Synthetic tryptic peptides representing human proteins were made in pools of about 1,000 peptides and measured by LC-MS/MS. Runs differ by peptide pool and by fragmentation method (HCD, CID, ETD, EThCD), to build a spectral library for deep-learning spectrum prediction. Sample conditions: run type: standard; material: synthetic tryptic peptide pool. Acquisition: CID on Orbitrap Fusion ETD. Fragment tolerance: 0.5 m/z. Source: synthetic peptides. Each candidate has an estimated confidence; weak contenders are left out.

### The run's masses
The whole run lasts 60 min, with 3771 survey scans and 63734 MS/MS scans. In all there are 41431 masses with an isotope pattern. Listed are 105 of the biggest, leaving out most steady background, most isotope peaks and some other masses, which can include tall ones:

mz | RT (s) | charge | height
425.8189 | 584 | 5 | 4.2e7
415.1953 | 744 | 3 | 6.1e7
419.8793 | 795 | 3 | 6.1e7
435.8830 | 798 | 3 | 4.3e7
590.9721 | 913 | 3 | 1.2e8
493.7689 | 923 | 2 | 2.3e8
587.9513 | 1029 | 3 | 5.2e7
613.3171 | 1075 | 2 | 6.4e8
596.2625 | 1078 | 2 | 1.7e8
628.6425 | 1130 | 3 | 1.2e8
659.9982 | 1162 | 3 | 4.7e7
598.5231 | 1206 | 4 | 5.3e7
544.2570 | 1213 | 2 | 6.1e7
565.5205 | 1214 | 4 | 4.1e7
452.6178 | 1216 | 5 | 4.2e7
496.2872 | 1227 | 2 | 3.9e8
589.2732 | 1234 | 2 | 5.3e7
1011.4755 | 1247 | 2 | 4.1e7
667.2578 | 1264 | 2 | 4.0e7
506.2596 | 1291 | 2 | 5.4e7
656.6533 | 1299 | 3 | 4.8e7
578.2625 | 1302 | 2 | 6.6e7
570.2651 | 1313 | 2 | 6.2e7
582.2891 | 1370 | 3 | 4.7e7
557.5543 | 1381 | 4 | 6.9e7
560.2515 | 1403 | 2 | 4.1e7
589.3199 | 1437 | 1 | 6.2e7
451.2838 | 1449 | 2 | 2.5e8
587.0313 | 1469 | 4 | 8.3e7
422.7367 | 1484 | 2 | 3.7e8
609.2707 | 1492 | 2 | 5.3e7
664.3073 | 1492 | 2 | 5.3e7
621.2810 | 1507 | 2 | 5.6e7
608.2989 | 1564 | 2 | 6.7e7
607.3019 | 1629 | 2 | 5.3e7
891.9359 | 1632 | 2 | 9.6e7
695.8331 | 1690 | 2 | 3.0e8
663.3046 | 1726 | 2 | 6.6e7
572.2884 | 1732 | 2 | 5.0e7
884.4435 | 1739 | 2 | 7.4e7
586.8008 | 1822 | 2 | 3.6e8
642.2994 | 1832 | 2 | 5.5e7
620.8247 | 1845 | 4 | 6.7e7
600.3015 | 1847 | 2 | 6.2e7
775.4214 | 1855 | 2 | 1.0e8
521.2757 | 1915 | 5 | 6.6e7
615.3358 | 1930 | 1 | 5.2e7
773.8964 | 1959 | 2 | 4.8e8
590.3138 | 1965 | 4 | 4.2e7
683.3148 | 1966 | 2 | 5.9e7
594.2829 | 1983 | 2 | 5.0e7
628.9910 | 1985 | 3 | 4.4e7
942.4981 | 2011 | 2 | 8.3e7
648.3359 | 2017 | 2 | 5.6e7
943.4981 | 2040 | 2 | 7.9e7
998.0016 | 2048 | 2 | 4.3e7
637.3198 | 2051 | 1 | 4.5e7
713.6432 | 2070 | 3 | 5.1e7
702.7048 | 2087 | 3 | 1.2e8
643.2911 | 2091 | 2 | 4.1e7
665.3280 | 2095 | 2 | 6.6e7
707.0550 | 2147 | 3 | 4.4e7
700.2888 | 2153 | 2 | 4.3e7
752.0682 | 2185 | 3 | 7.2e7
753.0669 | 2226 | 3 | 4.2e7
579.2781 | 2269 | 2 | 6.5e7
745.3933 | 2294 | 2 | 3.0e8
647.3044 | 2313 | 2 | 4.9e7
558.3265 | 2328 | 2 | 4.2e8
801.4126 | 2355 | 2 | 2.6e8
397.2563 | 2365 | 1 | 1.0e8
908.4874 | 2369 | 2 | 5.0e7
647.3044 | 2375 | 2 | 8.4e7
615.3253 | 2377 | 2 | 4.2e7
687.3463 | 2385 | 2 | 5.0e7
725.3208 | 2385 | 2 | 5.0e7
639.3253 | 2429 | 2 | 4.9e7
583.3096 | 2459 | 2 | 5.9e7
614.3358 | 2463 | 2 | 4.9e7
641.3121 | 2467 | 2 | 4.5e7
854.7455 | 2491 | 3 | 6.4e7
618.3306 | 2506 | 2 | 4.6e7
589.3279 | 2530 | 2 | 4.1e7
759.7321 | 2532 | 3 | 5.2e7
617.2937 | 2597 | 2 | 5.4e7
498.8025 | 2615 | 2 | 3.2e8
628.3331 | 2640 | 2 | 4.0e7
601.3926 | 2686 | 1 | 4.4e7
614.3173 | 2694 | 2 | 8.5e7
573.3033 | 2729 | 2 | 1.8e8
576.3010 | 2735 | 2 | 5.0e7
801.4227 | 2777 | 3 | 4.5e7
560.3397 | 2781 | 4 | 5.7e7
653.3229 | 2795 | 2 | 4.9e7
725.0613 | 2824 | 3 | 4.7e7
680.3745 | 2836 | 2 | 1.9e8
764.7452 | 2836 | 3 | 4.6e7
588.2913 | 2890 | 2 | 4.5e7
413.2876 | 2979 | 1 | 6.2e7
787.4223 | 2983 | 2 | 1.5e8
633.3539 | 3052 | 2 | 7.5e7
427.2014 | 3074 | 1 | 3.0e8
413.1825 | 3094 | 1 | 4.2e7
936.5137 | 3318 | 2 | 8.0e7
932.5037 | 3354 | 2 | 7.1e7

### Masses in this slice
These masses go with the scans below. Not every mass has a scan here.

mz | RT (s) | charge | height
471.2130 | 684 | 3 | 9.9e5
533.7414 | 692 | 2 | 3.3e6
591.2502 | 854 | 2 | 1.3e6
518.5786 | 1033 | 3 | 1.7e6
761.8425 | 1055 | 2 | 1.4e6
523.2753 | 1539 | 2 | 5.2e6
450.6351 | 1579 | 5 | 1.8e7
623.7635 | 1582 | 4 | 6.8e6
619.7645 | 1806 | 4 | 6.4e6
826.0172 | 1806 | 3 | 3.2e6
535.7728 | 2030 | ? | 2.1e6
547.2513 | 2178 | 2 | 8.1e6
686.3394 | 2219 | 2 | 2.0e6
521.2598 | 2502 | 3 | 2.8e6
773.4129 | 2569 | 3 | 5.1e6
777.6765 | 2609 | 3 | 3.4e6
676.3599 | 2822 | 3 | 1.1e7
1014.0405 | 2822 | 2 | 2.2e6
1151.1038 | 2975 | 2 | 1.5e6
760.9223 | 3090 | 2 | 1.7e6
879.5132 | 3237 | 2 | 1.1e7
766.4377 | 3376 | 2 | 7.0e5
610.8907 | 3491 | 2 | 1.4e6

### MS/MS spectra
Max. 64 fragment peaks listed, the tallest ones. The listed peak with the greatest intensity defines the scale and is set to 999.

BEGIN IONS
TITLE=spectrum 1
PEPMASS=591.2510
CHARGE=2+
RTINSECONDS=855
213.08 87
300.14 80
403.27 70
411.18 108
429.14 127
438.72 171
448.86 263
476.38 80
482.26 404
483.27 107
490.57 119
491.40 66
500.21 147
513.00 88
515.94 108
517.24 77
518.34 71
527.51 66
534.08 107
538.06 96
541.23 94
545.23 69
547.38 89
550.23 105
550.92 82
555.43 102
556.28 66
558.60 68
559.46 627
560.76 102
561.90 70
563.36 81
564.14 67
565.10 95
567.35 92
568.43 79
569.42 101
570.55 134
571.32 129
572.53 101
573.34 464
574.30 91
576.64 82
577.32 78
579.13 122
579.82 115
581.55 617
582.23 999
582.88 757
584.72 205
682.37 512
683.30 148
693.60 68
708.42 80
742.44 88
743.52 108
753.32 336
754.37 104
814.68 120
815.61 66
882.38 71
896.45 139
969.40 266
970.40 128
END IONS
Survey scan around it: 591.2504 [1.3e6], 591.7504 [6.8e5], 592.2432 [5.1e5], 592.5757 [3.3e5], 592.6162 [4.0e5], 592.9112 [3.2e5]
Peaks accounted for:
m/z 213.08: b2
m/z 300.14: b3
m/z 411.18: b4-18
m/z 429.14: b4
m/z 476.38: y8-18(2+)
m/z 482.26: y3
m/z 483.27: y3 iso1
m/z 500.21: b5
m/z 582.23: precursor-18(2+)
m/z 682.37: y5
m/z 683.30: y5 iso1
m/z 753.32: y6
m/z 754.37: y6 iso1
m/z 882.38: y7
m/z 969.40: y8
m/z 970.40: y8 iso1
Ranked matches:
1. PDSEATVC(cam)M(ox)R - very strong

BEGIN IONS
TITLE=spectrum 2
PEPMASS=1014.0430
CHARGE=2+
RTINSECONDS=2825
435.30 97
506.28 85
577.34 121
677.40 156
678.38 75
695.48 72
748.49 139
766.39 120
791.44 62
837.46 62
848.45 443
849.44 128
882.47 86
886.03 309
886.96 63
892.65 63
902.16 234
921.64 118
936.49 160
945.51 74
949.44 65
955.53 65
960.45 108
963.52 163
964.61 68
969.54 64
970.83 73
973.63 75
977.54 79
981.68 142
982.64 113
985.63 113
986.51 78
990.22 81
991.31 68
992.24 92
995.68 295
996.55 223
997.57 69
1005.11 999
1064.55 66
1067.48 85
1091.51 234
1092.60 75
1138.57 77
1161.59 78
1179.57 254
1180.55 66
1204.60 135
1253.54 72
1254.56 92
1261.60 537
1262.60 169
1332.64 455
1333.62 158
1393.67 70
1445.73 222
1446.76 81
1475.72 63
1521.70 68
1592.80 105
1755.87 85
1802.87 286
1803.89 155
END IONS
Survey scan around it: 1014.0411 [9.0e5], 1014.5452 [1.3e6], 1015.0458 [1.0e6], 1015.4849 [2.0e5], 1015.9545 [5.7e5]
Peaks accounted for:
m/z 435.30: y3
m/z 506.28: y4
m/z 577.34: y5
m/z 677.40: b6-18
m/z 678.38: b6-18 iso1
m/z 695.48: b6
m/z 748.49: b7-18
m/z 766.39: b7
m/z 791.44: y7
m/z 848.45: y8
m/z 849.44: y8 iso1
m/z 936.49: b9
m/z 945.51: y9-18
m/z 963.52: y9
m/z 964.61: y9 iso1
m/z 1005.11: precursor-18(2+)
m/z 1064.55: b10
m/z 1091.51: y10
m/z 1092.60: y10 iso1
m/z 1161.59: b11-18
m/z 1179.57: b11
m/z 1180.55: b11 iso1
m/z 1204.60: y11
m/z 1261.60: y12
m/z 1262.60: y12 iso1
m/z 1332.64: y13
m/z 1333.62: y13 iso1
m/z 1445.73: y14
m/z 1446.76: y14 iso1
m/z 1521.70: b15
m/z 1592.80: b16
m/z 1755.87: b17
Ranked matches:
1. SPFHLLAGLQDGTLAAYPR - very strong

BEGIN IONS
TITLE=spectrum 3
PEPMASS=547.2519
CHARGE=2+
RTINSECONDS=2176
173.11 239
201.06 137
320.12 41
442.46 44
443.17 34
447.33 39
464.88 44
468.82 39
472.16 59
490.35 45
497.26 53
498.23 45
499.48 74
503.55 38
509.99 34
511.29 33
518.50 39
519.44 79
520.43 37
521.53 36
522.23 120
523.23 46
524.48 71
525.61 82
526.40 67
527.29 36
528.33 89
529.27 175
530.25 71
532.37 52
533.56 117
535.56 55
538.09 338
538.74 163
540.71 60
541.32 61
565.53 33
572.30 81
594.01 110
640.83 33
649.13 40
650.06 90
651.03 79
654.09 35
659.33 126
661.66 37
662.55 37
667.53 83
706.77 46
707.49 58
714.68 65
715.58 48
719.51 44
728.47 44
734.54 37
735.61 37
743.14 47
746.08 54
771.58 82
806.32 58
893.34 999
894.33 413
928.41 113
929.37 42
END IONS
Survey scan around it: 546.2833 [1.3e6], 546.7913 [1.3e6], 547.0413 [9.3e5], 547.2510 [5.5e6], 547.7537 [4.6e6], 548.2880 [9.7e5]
Peaks accounted for:
m/z 173.11: a2
m/z 201.06: b2
m/z 320.12: y3-18
m/z 522.23: y5
m/z 523.23: y5 iso1
m/z 538.09: precursor-18(2+)
m/z 572.30: b5
m/z 659.33: y6
m/z 806.32: y7
m/z 893.34: y8
m/z 894.33: y8 iso1
m/z 928.41: b9
m/z 929.37: b9 iso1
Ranked matches:
1. SISFHPSGDF - very strong

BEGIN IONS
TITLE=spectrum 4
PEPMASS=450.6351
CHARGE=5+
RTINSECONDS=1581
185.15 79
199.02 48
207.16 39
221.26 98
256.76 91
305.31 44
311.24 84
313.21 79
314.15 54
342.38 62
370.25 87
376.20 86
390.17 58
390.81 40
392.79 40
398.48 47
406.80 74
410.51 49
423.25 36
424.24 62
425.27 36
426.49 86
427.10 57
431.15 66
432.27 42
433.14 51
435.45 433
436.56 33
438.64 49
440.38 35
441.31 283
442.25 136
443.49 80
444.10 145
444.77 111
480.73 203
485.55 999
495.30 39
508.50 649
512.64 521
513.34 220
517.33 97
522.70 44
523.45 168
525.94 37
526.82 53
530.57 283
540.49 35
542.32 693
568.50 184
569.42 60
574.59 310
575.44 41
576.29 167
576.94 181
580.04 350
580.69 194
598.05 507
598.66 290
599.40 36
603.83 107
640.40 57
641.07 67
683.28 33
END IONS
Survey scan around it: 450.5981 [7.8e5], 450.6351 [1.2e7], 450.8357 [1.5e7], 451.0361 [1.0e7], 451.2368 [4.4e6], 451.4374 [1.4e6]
Peaks accounted for:
m/z 185.15: b2
m/z 313.21: b3
m/z 370.25: b4
m/z 423.25: b5-18
m/z 441.31: b5
m/z 485.55: y11(3+)
m/z 542.32: y13(3+)
m/z 576.94: b12-18(2+)
m/z 580.04: y14(3+)
m/z 603.83: y15(3+)
m/z 683.28: b8
Ranked matches:
1. IAQGAANGINFLHENHHIHR - very strong

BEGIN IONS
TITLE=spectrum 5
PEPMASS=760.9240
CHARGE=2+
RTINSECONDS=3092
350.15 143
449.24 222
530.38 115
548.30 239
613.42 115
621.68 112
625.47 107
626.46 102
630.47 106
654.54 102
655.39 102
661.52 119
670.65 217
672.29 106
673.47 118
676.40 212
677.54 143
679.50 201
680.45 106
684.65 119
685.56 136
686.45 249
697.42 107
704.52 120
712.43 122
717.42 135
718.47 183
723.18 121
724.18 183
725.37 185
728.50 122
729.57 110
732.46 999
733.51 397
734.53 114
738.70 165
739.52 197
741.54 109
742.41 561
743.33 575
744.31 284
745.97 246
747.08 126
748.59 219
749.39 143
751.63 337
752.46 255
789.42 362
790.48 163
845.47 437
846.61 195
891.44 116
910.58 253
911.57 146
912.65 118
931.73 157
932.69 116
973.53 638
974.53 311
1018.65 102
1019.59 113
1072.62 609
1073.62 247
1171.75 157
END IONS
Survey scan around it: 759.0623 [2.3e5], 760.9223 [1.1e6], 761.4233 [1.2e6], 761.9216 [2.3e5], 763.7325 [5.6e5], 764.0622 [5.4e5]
Peaks accounted for:
m/z 350.15: b3
m/z 449.24: b4
m/z 548.30: b5
m/z 676.40: b6
m/z 679.50: y12(2+)
m/z 732.46: y6
m/z 733.51: y6 iso1
m/z 751.63: precursor-18(2+)
m/z 789.42: b7
m/z 790.48: b7 iso1
m/z 845.47: y7
m/z 846.61: y7 iso1
m/z 973.53: y8
m/z 974.53: y8 iso1
m/z 1072.62: y9
m/z 1073.62: y9 iso1
m/z 1171.75: y10
Ranked matches:
1. YGEVVQLPLEFVK - very strong

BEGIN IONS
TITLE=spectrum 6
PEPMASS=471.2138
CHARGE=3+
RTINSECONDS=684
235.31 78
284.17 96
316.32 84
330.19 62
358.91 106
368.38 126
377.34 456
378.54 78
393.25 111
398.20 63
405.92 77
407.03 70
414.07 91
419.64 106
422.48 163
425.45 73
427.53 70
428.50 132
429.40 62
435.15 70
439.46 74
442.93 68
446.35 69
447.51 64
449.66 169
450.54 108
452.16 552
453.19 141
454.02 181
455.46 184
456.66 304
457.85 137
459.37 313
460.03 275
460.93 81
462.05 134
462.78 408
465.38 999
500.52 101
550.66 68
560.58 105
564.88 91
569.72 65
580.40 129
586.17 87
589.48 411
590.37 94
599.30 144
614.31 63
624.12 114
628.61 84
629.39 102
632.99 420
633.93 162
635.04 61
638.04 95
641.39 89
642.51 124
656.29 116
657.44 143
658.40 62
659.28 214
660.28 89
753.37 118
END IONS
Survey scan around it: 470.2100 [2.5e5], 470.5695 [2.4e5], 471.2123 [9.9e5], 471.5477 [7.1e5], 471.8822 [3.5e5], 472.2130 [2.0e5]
Peaks accounted for:
m/z 235.31: b2
m/z 284.17: y2
m/z 330.19: b6(2+)
m/z 377.34: y7(2+)
m/z 462.78: b9-18(2+)
m/z 465.38: precursor-18(3+)
m/z 500.52: b10(2+)
m/z 564.88: b11(2+)
m/z 589.48: y11(2+)
m/z 599.30: y5
m/z 632.99: y12(2+)
m/z 656.29: y6
m/z 659.28: b6
m/z 660.28: b6 iso1
m/z 753.37: y7
Ranked matches:
1. FSGHETPGEGEHK - very strong

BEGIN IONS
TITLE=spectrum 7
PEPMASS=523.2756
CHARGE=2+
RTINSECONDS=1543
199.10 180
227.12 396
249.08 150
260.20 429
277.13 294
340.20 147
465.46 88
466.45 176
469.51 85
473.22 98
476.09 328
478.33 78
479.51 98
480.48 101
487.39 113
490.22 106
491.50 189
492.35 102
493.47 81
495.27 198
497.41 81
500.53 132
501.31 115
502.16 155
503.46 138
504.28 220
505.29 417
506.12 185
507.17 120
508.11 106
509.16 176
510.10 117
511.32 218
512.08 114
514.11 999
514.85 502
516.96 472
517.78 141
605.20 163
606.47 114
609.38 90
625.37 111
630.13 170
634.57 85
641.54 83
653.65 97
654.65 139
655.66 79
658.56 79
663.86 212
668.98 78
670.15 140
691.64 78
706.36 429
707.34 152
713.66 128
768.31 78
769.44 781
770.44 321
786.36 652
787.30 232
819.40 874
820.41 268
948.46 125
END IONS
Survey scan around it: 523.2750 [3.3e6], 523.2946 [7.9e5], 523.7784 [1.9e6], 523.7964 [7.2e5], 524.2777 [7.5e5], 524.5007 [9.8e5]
Peaks accounted for:
m/z 199.10: a2
m/z 227.12: b2
m/z 260.20: y2
m/z 340.20: b3
m/z 504.28: y4
m/z 514.11: precursor-18(2+)
m/z 605.20: y5
m/z 706.36: y6
m/z 707.34: y6 iso1
m/z 768.31: b7-18
m/z 786.36: b7
m/z 787.30: b7 iso1
m/z 819.40: y7
m/z 820.41: y7 iso1
m/z 948.46: y8
Ranked matches:
1. PEITTEDIK - very strong

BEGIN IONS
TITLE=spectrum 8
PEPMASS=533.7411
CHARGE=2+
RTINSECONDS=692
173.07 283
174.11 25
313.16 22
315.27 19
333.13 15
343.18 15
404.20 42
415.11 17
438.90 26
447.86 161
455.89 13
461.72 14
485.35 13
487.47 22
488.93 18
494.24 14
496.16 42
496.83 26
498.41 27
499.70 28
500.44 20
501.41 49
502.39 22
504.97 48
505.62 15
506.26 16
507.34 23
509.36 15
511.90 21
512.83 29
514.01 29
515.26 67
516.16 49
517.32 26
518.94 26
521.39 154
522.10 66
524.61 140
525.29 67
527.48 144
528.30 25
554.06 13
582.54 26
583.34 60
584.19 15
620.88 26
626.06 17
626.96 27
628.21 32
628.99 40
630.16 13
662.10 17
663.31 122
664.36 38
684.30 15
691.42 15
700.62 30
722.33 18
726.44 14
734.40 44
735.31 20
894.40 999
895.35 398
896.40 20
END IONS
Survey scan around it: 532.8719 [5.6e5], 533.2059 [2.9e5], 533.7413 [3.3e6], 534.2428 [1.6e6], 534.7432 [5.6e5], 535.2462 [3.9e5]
Peaks accounted for:
m/z 173.07: y2 or b2
m/z 404.20: b4
m/z 447.86: y9(2+) or b9(2+)
m/z 524.61: precursor-18(2+)
m/z 663.31: y7
m/z 664.36: y7 iso1
m/z 734.40: y8
m/z 735.31: y8 iso1
m/z 894.40: y9
m/z 895.35: y9 iso1
Ranked matches:
1. ATC(cam)APQHGAPG - very strong

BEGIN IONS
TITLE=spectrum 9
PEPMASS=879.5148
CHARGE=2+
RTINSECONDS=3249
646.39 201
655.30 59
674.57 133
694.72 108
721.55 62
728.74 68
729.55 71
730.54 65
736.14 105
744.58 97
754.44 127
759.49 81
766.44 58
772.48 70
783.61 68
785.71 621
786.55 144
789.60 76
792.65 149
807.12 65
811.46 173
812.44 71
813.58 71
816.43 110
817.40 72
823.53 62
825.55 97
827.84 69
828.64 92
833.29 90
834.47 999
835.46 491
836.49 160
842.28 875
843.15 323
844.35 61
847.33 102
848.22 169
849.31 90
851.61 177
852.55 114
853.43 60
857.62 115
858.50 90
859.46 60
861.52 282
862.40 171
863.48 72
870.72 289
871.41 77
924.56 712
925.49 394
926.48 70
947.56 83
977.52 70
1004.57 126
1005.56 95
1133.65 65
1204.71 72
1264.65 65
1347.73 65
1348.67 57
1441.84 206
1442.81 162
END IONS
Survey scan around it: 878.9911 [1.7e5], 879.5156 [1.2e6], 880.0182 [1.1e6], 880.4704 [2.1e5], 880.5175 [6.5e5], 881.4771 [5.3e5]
Peaks accounted for:
m/z 754.44: b7
m/z 785.71: b15(2+)
m/z 811.46: b8
m/z 812.44: b8 iso1
m/z 816.43: y8-18
m/z 834.47: y8
m/z 835.46: y8 iso1
m/z 842.28: b16(2+)
m/z 870.72: precursor-18(2+)
m/z 924.56: b9
m/z 925.49: b9 iso1
m/z 947.56: y9
m/z 1004.57: y10
m/z 1005.56: y10 iso1
m/z 1133.65: y11
m/z 1204.71: y12
m/z 1441.84: b14
m/z 1442.81: b14 iso1
Ranked matches:
1. VVELLAEGIPAHVIQLG - very strong

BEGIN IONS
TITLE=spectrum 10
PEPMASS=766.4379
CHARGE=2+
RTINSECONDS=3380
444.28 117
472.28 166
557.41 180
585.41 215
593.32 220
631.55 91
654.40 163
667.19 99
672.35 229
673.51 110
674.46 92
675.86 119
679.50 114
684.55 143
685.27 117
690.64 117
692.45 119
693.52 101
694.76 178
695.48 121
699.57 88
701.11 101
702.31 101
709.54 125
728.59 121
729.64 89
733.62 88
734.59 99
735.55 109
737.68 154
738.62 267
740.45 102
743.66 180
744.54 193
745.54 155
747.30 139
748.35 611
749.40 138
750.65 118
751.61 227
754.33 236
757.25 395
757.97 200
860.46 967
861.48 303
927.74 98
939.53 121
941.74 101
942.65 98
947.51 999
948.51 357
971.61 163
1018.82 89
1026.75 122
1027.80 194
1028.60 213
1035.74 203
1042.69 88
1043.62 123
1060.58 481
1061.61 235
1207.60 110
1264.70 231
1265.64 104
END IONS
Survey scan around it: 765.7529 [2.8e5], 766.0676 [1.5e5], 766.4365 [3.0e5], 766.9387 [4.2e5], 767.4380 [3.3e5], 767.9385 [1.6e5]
Peaks accounted for:
m/z 444.28: a5
m/z 472.28: b5
m/z 557.41: a6
m/z 585.41: b6
m/z 593.32: y5
m/z 654.40: b7-18
m/z 672.35: b7
m/z 673.51: b7 iso1
m/z 692.45: y6
m/z 757.25: precursor-18(2+)
m/z 860.46: y8
m/z 861.48: y8 iso1
m/z 939.53: b10
m/z 947.51: y9
m/z 948.51: y9 iso1
m/z 1043.62: y10-17
m/z 1060.58: y10
m/z 1061.61: y10 iso1
m/z 1207.60: y11
m/z 1264.70: y12
m/z 1265.64: y12 iso1
Ranked matches:
1. PGIGFLSPAVGTLFR - very strong

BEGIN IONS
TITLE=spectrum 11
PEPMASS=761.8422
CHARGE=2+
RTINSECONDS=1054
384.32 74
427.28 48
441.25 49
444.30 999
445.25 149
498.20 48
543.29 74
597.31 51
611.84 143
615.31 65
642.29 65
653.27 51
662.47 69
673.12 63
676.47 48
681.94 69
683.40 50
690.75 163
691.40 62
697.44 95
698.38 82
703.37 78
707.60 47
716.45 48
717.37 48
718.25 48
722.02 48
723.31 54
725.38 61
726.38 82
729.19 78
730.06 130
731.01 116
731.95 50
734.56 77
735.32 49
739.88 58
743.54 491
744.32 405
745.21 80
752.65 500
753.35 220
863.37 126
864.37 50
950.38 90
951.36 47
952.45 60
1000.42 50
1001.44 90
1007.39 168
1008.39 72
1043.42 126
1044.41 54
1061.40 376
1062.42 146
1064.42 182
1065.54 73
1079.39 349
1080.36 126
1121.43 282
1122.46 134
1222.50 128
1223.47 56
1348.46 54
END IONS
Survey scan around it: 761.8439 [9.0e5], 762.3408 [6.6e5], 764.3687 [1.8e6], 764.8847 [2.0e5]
Peaks accounted for:
m/z 427.28: y4-17
m/z 441.25: b6-18
m/z 444.30: y4
m/z 445.25: y4 iso1
m/z 498.20: b7-18
m/z 543.29: y5
m/z 611.84: y12(2+)
m/z 642.29: b9-18
m/z 690.75: y14(2+)
m/z 703.37: y6
m/z 726.38: y15(2+)
m/z 752.65: precursor-18(2+)
m/z 863.37: y7
m/z 864.37: y7 iso1
m/z 950.38: y8
m/z 951.36: y8 iso1
m/z 1007.39: y9
m/z 1008.39: y9 iso1
m/z 1061.40: b12-18
m/z 1062.42: b12-18 iso1
m/z 1064.42: y10
m/z 1065.54: y10 iso1
m/z 1079.39: b12
m/z 1080.36: b12 iso1
m/z 1121.43: y11
m/z 1122.46: y11 iso1
m/z 1222.50: y12
m/z 1223.47: y12 iso1
m/z 1348.46: b15
Ranked matches:
1. AAGTTGGGSC(cam)C(cam)VPTAR - very strong

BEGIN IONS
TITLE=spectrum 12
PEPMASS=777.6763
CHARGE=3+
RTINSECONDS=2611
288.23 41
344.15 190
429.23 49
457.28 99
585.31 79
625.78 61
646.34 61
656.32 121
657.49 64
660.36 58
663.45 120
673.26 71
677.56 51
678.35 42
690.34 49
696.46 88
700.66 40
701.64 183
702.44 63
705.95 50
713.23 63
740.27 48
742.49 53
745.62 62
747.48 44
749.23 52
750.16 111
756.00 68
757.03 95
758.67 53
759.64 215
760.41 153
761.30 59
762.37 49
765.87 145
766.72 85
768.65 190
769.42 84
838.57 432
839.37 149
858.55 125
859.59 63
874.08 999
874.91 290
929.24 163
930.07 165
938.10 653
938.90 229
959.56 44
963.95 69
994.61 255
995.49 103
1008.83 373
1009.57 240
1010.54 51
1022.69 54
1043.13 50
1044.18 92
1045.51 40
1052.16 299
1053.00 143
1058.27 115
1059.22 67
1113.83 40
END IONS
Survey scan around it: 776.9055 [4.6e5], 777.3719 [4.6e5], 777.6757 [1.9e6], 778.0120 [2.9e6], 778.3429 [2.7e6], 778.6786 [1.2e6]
Peaks accounted for:
m/z 288.23: y2
m/z 344.15: b3
m/z 457.28: b4
m/z 585.31: b5
m/z 656.32: b6
m/z 657.49: b6 iso1
m/z 663.45: y16(3+)
m/z 701.64: y17(3+)
m/z 759.64: b13(2+)
m/z 838.57: y13(2+)
m/z 874.08: y14(2+)
m/z 938.10: y15(2+)
m/z 994.61: y16(2+)
m/z 1022.69: b17(2+)
m/z 1045.51: b9
m/z 1052.16: y17(2+)
Ranked matches:
1. DLDLQADC(cam)NC(cam)ALESWHDIR - strong

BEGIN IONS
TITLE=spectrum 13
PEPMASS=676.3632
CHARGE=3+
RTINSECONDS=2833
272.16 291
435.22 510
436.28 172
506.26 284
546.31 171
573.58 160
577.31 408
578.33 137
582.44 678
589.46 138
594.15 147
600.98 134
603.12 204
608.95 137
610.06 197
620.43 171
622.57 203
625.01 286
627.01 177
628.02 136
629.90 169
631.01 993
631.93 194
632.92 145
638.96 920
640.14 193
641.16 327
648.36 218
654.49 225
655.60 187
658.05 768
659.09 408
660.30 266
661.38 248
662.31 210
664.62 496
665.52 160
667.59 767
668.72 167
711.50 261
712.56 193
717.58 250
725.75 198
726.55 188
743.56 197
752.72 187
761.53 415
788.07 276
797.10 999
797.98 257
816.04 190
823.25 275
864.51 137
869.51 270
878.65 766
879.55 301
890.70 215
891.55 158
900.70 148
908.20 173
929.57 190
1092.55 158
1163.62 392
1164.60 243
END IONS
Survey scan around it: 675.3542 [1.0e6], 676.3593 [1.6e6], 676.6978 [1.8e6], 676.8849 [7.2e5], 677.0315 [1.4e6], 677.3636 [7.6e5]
The same neutral mass as scan 2, in a different charge state and at about the same time. Recurring here: scan 2's y3, y4 and y5.
Peaks accounted for:
m/z 272.16: y2
m/z 435.22: y3
m/z 436.28: y3 iso1
m/z 506.26: y4
m/z 546.31: y10(2+)
m/z 577.31: y5
m/z 578.33: y5 iso1
m/z 582.44: b5
m/z 603.12: y11(2+)
m/z 761.53: b15(2+)
m/z 788.07: b16-18(2+)
m/z 797.10: b16(2+)
m/z 869.51: b17-18(2+)
m/z 878.65: b17(2+)
Ranked matches:
1. SPFHLLAGLQDGTLAAYPR - strong

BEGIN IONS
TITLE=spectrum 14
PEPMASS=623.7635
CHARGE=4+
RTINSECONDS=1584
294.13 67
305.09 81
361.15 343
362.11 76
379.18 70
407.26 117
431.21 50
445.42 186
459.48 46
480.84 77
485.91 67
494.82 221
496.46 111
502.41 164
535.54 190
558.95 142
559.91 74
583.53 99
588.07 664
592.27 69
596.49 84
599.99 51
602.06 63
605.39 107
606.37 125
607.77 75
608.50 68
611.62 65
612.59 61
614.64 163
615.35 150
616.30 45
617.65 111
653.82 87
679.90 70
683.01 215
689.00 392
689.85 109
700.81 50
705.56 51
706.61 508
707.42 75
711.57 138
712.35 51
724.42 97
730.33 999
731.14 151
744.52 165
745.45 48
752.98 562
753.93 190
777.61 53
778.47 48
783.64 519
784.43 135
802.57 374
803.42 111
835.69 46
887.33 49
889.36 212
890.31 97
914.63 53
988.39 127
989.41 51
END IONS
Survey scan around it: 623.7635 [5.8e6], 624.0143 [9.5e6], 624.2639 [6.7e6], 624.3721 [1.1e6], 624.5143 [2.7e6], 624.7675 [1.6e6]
Peaks accounted for:
m/z 305.09: b3
m/z 361.15: y2
m/z 362.11: y2 iso1
m/z 445.42: b9(2+)
m/z 494.82: b10(2+)
m/z 502.41: y11(3+)
m/z 558.95: b11(2+) or y13(3+)
m/z 653.82: y15(3+)
m/z 689.00: y10(2+)
m/z 706.61: y17(3+)
m/z 711.57: b19(3+)
m/z 730.33: y18(3+)
m/z 752.98: y11(2+)
m/z 783.64: y19(3+)
m/z 802.57: y12(2+) or y20(3+)
m/z 889.36: b9
m/z 890.31: b9 iso1
m/z 988.39: b10
m/z 989.41: b10 iso1
Ranked matches:
1. SGC(cam)AASHFAVQEC(cam)M(ox)AQHQDWR - very strong

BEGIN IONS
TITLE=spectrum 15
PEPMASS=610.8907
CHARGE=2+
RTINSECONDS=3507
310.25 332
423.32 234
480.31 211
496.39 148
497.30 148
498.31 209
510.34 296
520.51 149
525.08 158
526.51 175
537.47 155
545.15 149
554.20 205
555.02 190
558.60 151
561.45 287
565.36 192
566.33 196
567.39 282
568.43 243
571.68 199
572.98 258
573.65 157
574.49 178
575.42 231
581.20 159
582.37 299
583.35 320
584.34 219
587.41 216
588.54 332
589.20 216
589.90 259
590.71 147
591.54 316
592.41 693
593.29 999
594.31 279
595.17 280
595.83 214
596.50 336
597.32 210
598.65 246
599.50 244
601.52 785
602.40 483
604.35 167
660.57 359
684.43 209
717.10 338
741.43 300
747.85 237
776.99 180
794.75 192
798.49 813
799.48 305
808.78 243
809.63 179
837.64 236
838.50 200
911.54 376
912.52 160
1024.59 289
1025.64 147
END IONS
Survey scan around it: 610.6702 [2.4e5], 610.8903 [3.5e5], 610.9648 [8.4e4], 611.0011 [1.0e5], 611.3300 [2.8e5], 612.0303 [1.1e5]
Peaks accounted for:
m/z 310.25: b3
m/z 423.32: b4
m/z 480.31: b5
m/z 587.41: y5
m/z 601.52: precursor-18(2+)
m/z 684.43: y6
m/z 741.43: y7
m/z 798.49: y8
m/z 799.48: y8 iso1
m/z 911.54: y9
m/z 912.52: y9 iso1
m/z 1024.59: y10
m/z 1025.64: y10 iso1
Ranked matches:
1. PVILGGPVISLR - very strong

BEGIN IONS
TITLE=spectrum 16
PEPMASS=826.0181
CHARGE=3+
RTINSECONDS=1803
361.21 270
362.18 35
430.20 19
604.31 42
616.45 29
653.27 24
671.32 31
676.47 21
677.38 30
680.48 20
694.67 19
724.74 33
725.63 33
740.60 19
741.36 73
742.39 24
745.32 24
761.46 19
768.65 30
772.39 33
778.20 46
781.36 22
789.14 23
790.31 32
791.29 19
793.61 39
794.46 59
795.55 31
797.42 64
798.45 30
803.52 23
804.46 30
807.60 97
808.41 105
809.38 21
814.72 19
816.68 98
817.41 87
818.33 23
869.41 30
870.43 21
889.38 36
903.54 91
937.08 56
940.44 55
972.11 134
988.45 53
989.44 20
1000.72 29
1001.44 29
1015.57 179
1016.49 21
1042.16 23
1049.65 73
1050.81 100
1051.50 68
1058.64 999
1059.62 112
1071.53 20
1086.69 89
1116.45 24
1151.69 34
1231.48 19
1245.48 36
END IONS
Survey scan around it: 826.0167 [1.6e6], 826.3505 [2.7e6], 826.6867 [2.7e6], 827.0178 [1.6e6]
Relative to scan 14, this peptide measures about 15.99 Da lighter. Recurring here: scan 14's b9, b10 and y2.
Peaks accounted for:
m/z 361.21: y2
m/z 362.18: y2 iso1
m/z 604.31: y4
m/z 653.27: b7-18
m/z 671.32: b7
m/z 741.36: y5
m/z 742.39: y5 iso1
m/z 794.46: y12(2+)
m/z 804.46: b15(2+)
m/z 869.41: y6
m/z 870.43: y6 iso1
m/z 889.38: b9
m/z 903.54: y14(2+)
m/z 937.08: b17(2+)
m/z 940.44: y7
m/z 972.11: y15(2+)
m/z 988.45: b10
m/z 989.44: b10 iso1
m/z 1015.57: y16(2+)
m/z 1050.81: y17(2+)
m/z 1058.64: b19(2+)
m/z 1071.53: y8
m/z 1086.69: y18(2+)
m/z 1116.45: b11
m/z 1231.48: y9
m/z 1245.48: b12
Ranked matches:
1. SGC(cam)AASHFAVQEC(cam)MAQHQDWR - very strong

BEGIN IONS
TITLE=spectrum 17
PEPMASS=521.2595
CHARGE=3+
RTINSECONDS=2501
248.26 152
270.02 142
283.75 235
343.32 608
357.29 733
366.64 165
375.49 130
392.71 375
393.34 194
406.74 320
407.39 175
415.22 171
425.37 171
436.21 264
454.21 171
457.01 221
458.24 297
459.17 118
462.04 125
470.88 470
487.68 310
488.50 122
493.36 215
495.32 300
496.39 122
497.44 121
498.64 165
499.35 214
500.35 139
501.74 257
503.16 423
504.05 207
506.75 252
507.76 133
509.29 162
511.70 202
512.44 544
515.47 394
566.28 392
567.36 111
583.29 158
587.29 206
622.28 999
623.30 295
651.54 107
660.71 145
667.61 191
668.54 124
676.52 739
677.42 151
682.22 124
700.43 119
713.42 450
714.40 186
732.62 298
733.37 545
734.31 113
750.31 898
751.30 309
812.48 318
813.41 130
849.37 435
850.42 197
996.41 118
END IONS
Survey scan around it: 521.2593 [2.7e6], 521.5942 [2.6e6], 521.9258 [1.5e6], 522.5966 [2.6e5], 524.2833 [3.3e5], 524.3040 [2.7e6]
Peaks accounted for:
m/z 248.26: b4(2+)
m/z 283.75: b5(2+)
m/z 357.29: b6(2+)
m/z 406.74: b7(2+)
m/z 425.37: y6(2+)
m/z 436.21: y3
m/z 470.88: b8(2+)
m/z 495.32: b4
m/z 496.39: b4 iso1
m/z 515.47: precursor-18(3+)
m/z 566.28: b5
m/z 567.36: b5 iso1
m/z 622.28: y4
m/z 623.30: y4 iso1
m/z 676.52: y10(2+)
m/z 713.42: b6
m/z 714.40: b6 iso1
m/z 750.31: y5
m/z 751.30: y5 iso1
m/z 812.48: b7
m/z 813.41: b7 iso1
m/z 849.37: y6
m/z 850.42: y6 iso1
m/z 996.41: y7
Ranked matches:
1. PLFHAFVQWC(cam)EK - very strong

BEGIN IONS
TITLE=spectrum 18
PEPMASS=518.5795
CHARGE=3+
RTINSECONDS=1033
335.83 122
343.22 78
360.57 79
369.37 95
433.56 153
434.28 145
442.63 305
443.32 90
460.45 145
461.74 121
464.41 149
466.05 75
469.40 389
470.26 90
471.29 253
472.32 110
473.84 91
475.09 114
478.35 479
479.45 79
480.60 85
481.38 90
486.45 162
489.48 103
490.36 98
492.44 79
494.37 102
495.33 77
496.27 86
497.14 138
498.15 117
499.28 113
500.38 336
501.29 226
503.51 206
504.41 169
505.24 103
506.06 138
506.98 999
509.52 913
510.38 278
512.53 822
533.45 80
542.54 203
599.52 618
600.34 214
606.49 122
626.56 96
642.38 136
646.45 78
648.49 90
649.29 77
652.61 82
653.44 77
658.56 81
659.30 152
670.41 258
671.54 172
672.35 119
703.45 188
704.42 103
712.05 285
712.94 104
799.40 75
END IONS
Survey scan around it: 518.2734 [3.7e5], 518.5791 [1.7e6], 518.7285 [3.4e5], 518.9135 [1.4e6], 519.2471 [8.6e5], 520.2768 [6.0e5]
Peaks accounted for:
m/z 343.22: y3
m/z 442.63: b8(2+)
m/z 471.29: y4
m/z 472.32: y4 iso1
m/z 478.35: b9(2+)
m/z 512.53: precursor-18(3+)
m/z 542.54: b10(2+)
m/z 599.52: y5
m/z 600.34: y5 iso1
m/z 606.49: b11(2+)
m/z 670.41: y6
m/z 712.05: b13(2+)
m/z 799.40: y7
Ranked matches:
1. QEHSGSEEAQKPNL - very strong

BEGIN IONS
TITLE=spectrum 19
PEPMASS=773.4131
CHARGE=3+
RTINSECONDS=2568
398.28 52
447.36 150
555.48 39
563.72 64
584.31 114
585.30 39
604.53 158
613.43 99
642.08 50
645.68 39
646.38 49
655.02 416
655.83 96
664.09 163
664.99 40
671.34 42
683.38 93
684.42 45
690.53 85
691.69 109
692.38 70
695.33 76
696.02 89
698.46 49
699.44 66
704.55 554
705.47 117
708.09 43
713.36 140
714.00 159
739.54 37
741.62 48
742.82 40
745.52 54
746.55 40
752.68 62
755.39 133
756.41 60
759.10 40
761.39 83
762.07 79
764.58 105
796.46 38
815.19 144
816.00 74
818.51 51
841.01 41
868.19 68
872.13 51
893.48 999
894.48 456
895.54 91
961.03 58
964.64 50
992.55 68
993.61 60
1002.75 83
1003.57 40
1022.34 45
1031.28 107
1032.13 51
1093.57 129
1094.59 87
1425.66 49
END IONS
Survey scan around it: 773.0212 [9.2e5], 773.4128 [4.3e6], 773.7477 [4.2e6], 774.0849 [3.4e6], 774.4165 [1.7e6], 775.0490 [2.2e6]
Peaks accounted for:
m/z 398.28: y4
m/z 447.36: y9(2+)
m/z 563.72: b10(2+)
m/z 584.31: y6
m/z 585.30: y6 iso1
m/z 604.53: b11-18(2+)
m/z 613.43: b11(2+)
m/z 655.02: b12-18(2+)
m/z 664.09: b12(2+)
m/z 683.38: y7
m/z 684.42: y7 iso1
m/z 704.55: b13-18(2+)
m/z 713.36: b13(2+)
m/z 739.54: b7
m/z 762.07: b14(2+)
m/z 796.46: y8
m/z 818.51: b15(2+)
m/z 841.01: y16(2+)
m/z 868.19: b16(2+)
m/z 893.48: y9
m/z 894.48: y9 iso1
m/z 961.03: b18(2+)
m/z 992.55: y10
m/z 1002.75: y19(2+)
m/z 1031.28: y20(2+)
m/z 1093.57: y11
m/z 1094.59: y11 iso1
m/z 1425.66: b13
Ranked matches:
1. C(cam)PGPIITYHSVTVPLVGEPGPK - very strong

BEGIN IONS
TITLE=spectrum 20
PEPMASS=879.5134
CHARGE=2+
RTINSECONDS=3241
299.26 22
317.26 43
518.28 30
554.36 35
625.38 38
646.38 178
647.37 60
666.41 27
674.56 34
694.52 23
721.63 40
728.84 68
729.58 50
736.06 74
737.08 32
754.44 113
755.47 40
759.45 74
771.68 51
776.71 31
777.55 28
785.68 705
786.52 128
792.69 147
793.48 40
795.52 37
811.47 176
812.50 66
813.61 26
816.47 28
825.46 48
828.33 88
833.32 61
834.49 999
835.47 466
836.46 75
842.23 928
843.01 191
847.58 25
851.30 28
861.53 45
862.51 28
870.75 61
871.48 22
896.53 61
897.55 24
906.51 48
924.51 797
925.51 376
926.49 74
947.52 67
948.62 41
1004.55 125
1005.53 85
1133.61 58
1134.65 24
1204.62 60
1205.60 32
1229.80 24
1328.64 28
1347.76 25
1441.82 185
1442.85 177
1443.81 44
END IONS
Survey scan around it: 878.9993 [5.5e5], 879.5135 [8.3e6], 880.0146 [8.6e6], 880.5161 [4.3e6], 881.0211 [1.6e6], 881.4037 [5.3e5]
The same precursor as scan 9 and at about the same time. Recurring here: scan 9's b14, b15(2+), b16(2+), y8, y9, y10, y11 and y12.
Peaks accounted for:
m/z 317.26: y3
m/z 554.36: b5
m/z 625.38: b6
m/z 666.41: y6
m/z 754.44: b7
m/z 755.47: b7 iso1
m/z 785.68: b15(2+)
m/z 811.47: b8
m/z 812.50: b8 iso1
m/z 816.47: y8-18
m/z 834.49: y8
m/z 835.47: y8 iso1
m/z 842.23: b16(2+)
m/z 896.53: a9
m/z 906.51: b9-18
m/z 924.51: b9
m/z 925.51: b9 iso1
m/z 947.52: y9
m/z 948.62: y9 iso1
m/z 1004.55: y10
m/z 1005.53: y10 iso1
m/z 1133.61: y11
m/z 1134.65: y11 iso1
m/z 1204.62: y12
m/z 1205.60: y12 iso1
m/z 1229.80: b12
m/z 1328.64: b13
m/z 1441.82: b14
m/z 1442.85: b14 iso1
Ranked matches:
1. VVELLAEGIPAHVIQLG - very strong

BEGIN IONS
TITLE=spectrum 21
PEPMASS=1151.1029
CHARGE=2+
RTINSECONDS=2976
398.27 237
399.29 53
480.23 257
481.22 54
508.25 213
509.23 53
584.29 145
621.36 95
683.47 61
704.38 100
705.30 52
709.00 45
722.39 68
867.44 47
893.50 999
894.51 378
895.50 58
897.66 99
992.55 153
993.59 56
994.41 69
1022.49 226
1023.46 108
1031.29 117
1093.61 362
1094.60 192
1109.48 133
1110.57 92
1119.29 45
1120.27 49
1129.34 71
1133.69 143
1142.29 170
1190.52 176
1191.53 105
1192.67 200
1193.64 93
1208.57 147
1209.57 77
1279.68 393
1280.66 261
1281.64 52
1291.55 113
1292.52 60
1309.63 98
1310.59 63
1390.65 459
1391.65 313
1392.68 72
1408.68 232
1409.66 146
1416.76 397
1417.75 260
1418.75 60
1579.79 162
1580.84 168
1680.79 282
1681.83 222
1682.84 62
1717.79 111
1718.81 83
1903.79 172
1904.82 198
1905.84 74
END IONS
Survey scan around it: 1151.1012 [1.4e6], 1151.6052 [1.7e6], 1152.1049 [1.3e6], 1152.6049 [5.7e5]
Compared with scan 19, this peptide measures about 17.03 Da lighter. The peaks in common include that scan's y4, y6, y7, y9, y10, y11 and y20(2+). Moved by the same mass: that scan's b7 to 722.39, b13 to 1408.68.
Peaks accounted for:
m/z 398.27: y4
m/z 399.29: y4 iso1
m/z 480.23: a5
m/z 508.25: b5
m/z 584.29: y6
m/z 621.36: b6
m/z 683.47: y7
m/z 704.38: b7-18
m/z 705.30: b7-18 iso1
m/z 709.00: y14(2+)
m/z 722.39: b7
m/z 867.44: b8-18
m/z 893.50: y9
m/z 894.51: y9 iso1
m/z 897.66: y17(2+)
m/z 992.55: y10
m/z 993.59: y10 iso1
m/z 994.41: a9
m/z 1022.49: b9
m/z 1023.46: b9 iso1
m/z 1031.29: y20(2+)
m/z 1093.61: y11
m/z 1094.60: y11 iso1
m/z 1109.48: b10
m/z 1110.57: b10 iso1
m/z 1142.29: precursor-18(2+)
m/z 1190.52: b11-18
m/z 1191.53: b11-18 iso1
m/z 1192.67: y12
m/z 1193.64: y12 iso1
m/z 1208.57: b11
m/z 1209.57: b11 iso1
m/z 1279.68: y13
m/z 1280.66: y13 iso1
m/z 1291.55: b12-18
m/z 1292.52: b12-18 iso1
m/z 1309.63: b12
m/z 1310.59: b12 iso1
m/z 1390.65: b13-18
m/z 1391.65: b13-18 iso1
m/z 1408.68: b13
m/z 1409.66: b13 iso1
m/z 1416.76: y14
m/z 1417.75: y14 iso1
m/z 1579.79: y15
m/z 1580.84: y15 iso1
m/z 1680.79: y16
m/z 1681.83: y16 iso1
m/z 1717.79: b16
m/z 1718.81: b16 iso1
m/z 1903.79: b18
m/z 1904.82: b18 iso1
Ranked matches:
1. C(pyrocam)PGPIITYHSVTVPLVGEPGPK - moderate

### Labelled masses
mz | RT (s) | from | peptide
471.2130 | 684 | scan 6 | FSGHETPGEGEHK
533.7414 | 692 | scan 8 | ATC(cam)APQHGAPG
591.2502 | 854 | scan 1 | PDSEATVC(cam)M(ox)R
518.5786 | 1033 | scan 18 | QEHSGSEEAQKPNL
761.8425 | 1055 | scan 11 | AAGTTGGGSC(cam)C(cam)VPTAR
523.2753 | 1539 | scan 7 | PEITTEDIK
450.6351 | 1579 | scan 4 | IAQGAANGINFLHENHHIHR
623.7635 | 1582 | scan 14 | SGC(cam)AASHFAVQEC(cam)M(ox)AQHQDWR
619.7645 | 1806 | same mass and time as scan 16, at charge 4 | SGC(cam)AASHFAVQEC(cam)MAQHQDWR
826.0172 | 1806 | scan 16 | SGC(cam)AASHFAVQEC(cam)MAQHQDWR
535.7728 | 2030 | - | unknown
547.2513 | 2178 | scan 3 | SISFHPSGDF
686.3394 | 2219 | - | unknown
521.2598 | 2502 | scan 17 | PLFHAFVQWC(cam)EK
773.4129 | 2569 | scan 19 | C(cam)PGPIITYHSVTVPLVGEPGPK
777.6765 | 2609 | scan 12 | DLDLQADC(cam)NC(cam)ALESWHDIR
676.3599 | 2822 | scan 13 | SPFHLLAGLQDGTLAAYPR
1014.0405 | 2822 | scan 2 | SPFHLLAGLQDGTLAAYPR
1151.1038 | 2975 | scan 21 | C(pyrocam)PGPIITYHSVTVPLVGEPGPK (uncertain)
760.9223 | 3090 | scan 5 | YGEVVQLPLEFVK
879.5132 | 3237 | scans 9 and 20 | VVELLAEGIPAHVIQLG
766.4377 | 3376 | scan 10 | PGIGFLSPAVGTLFR
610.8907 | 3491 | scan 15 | PVILGGPVISLR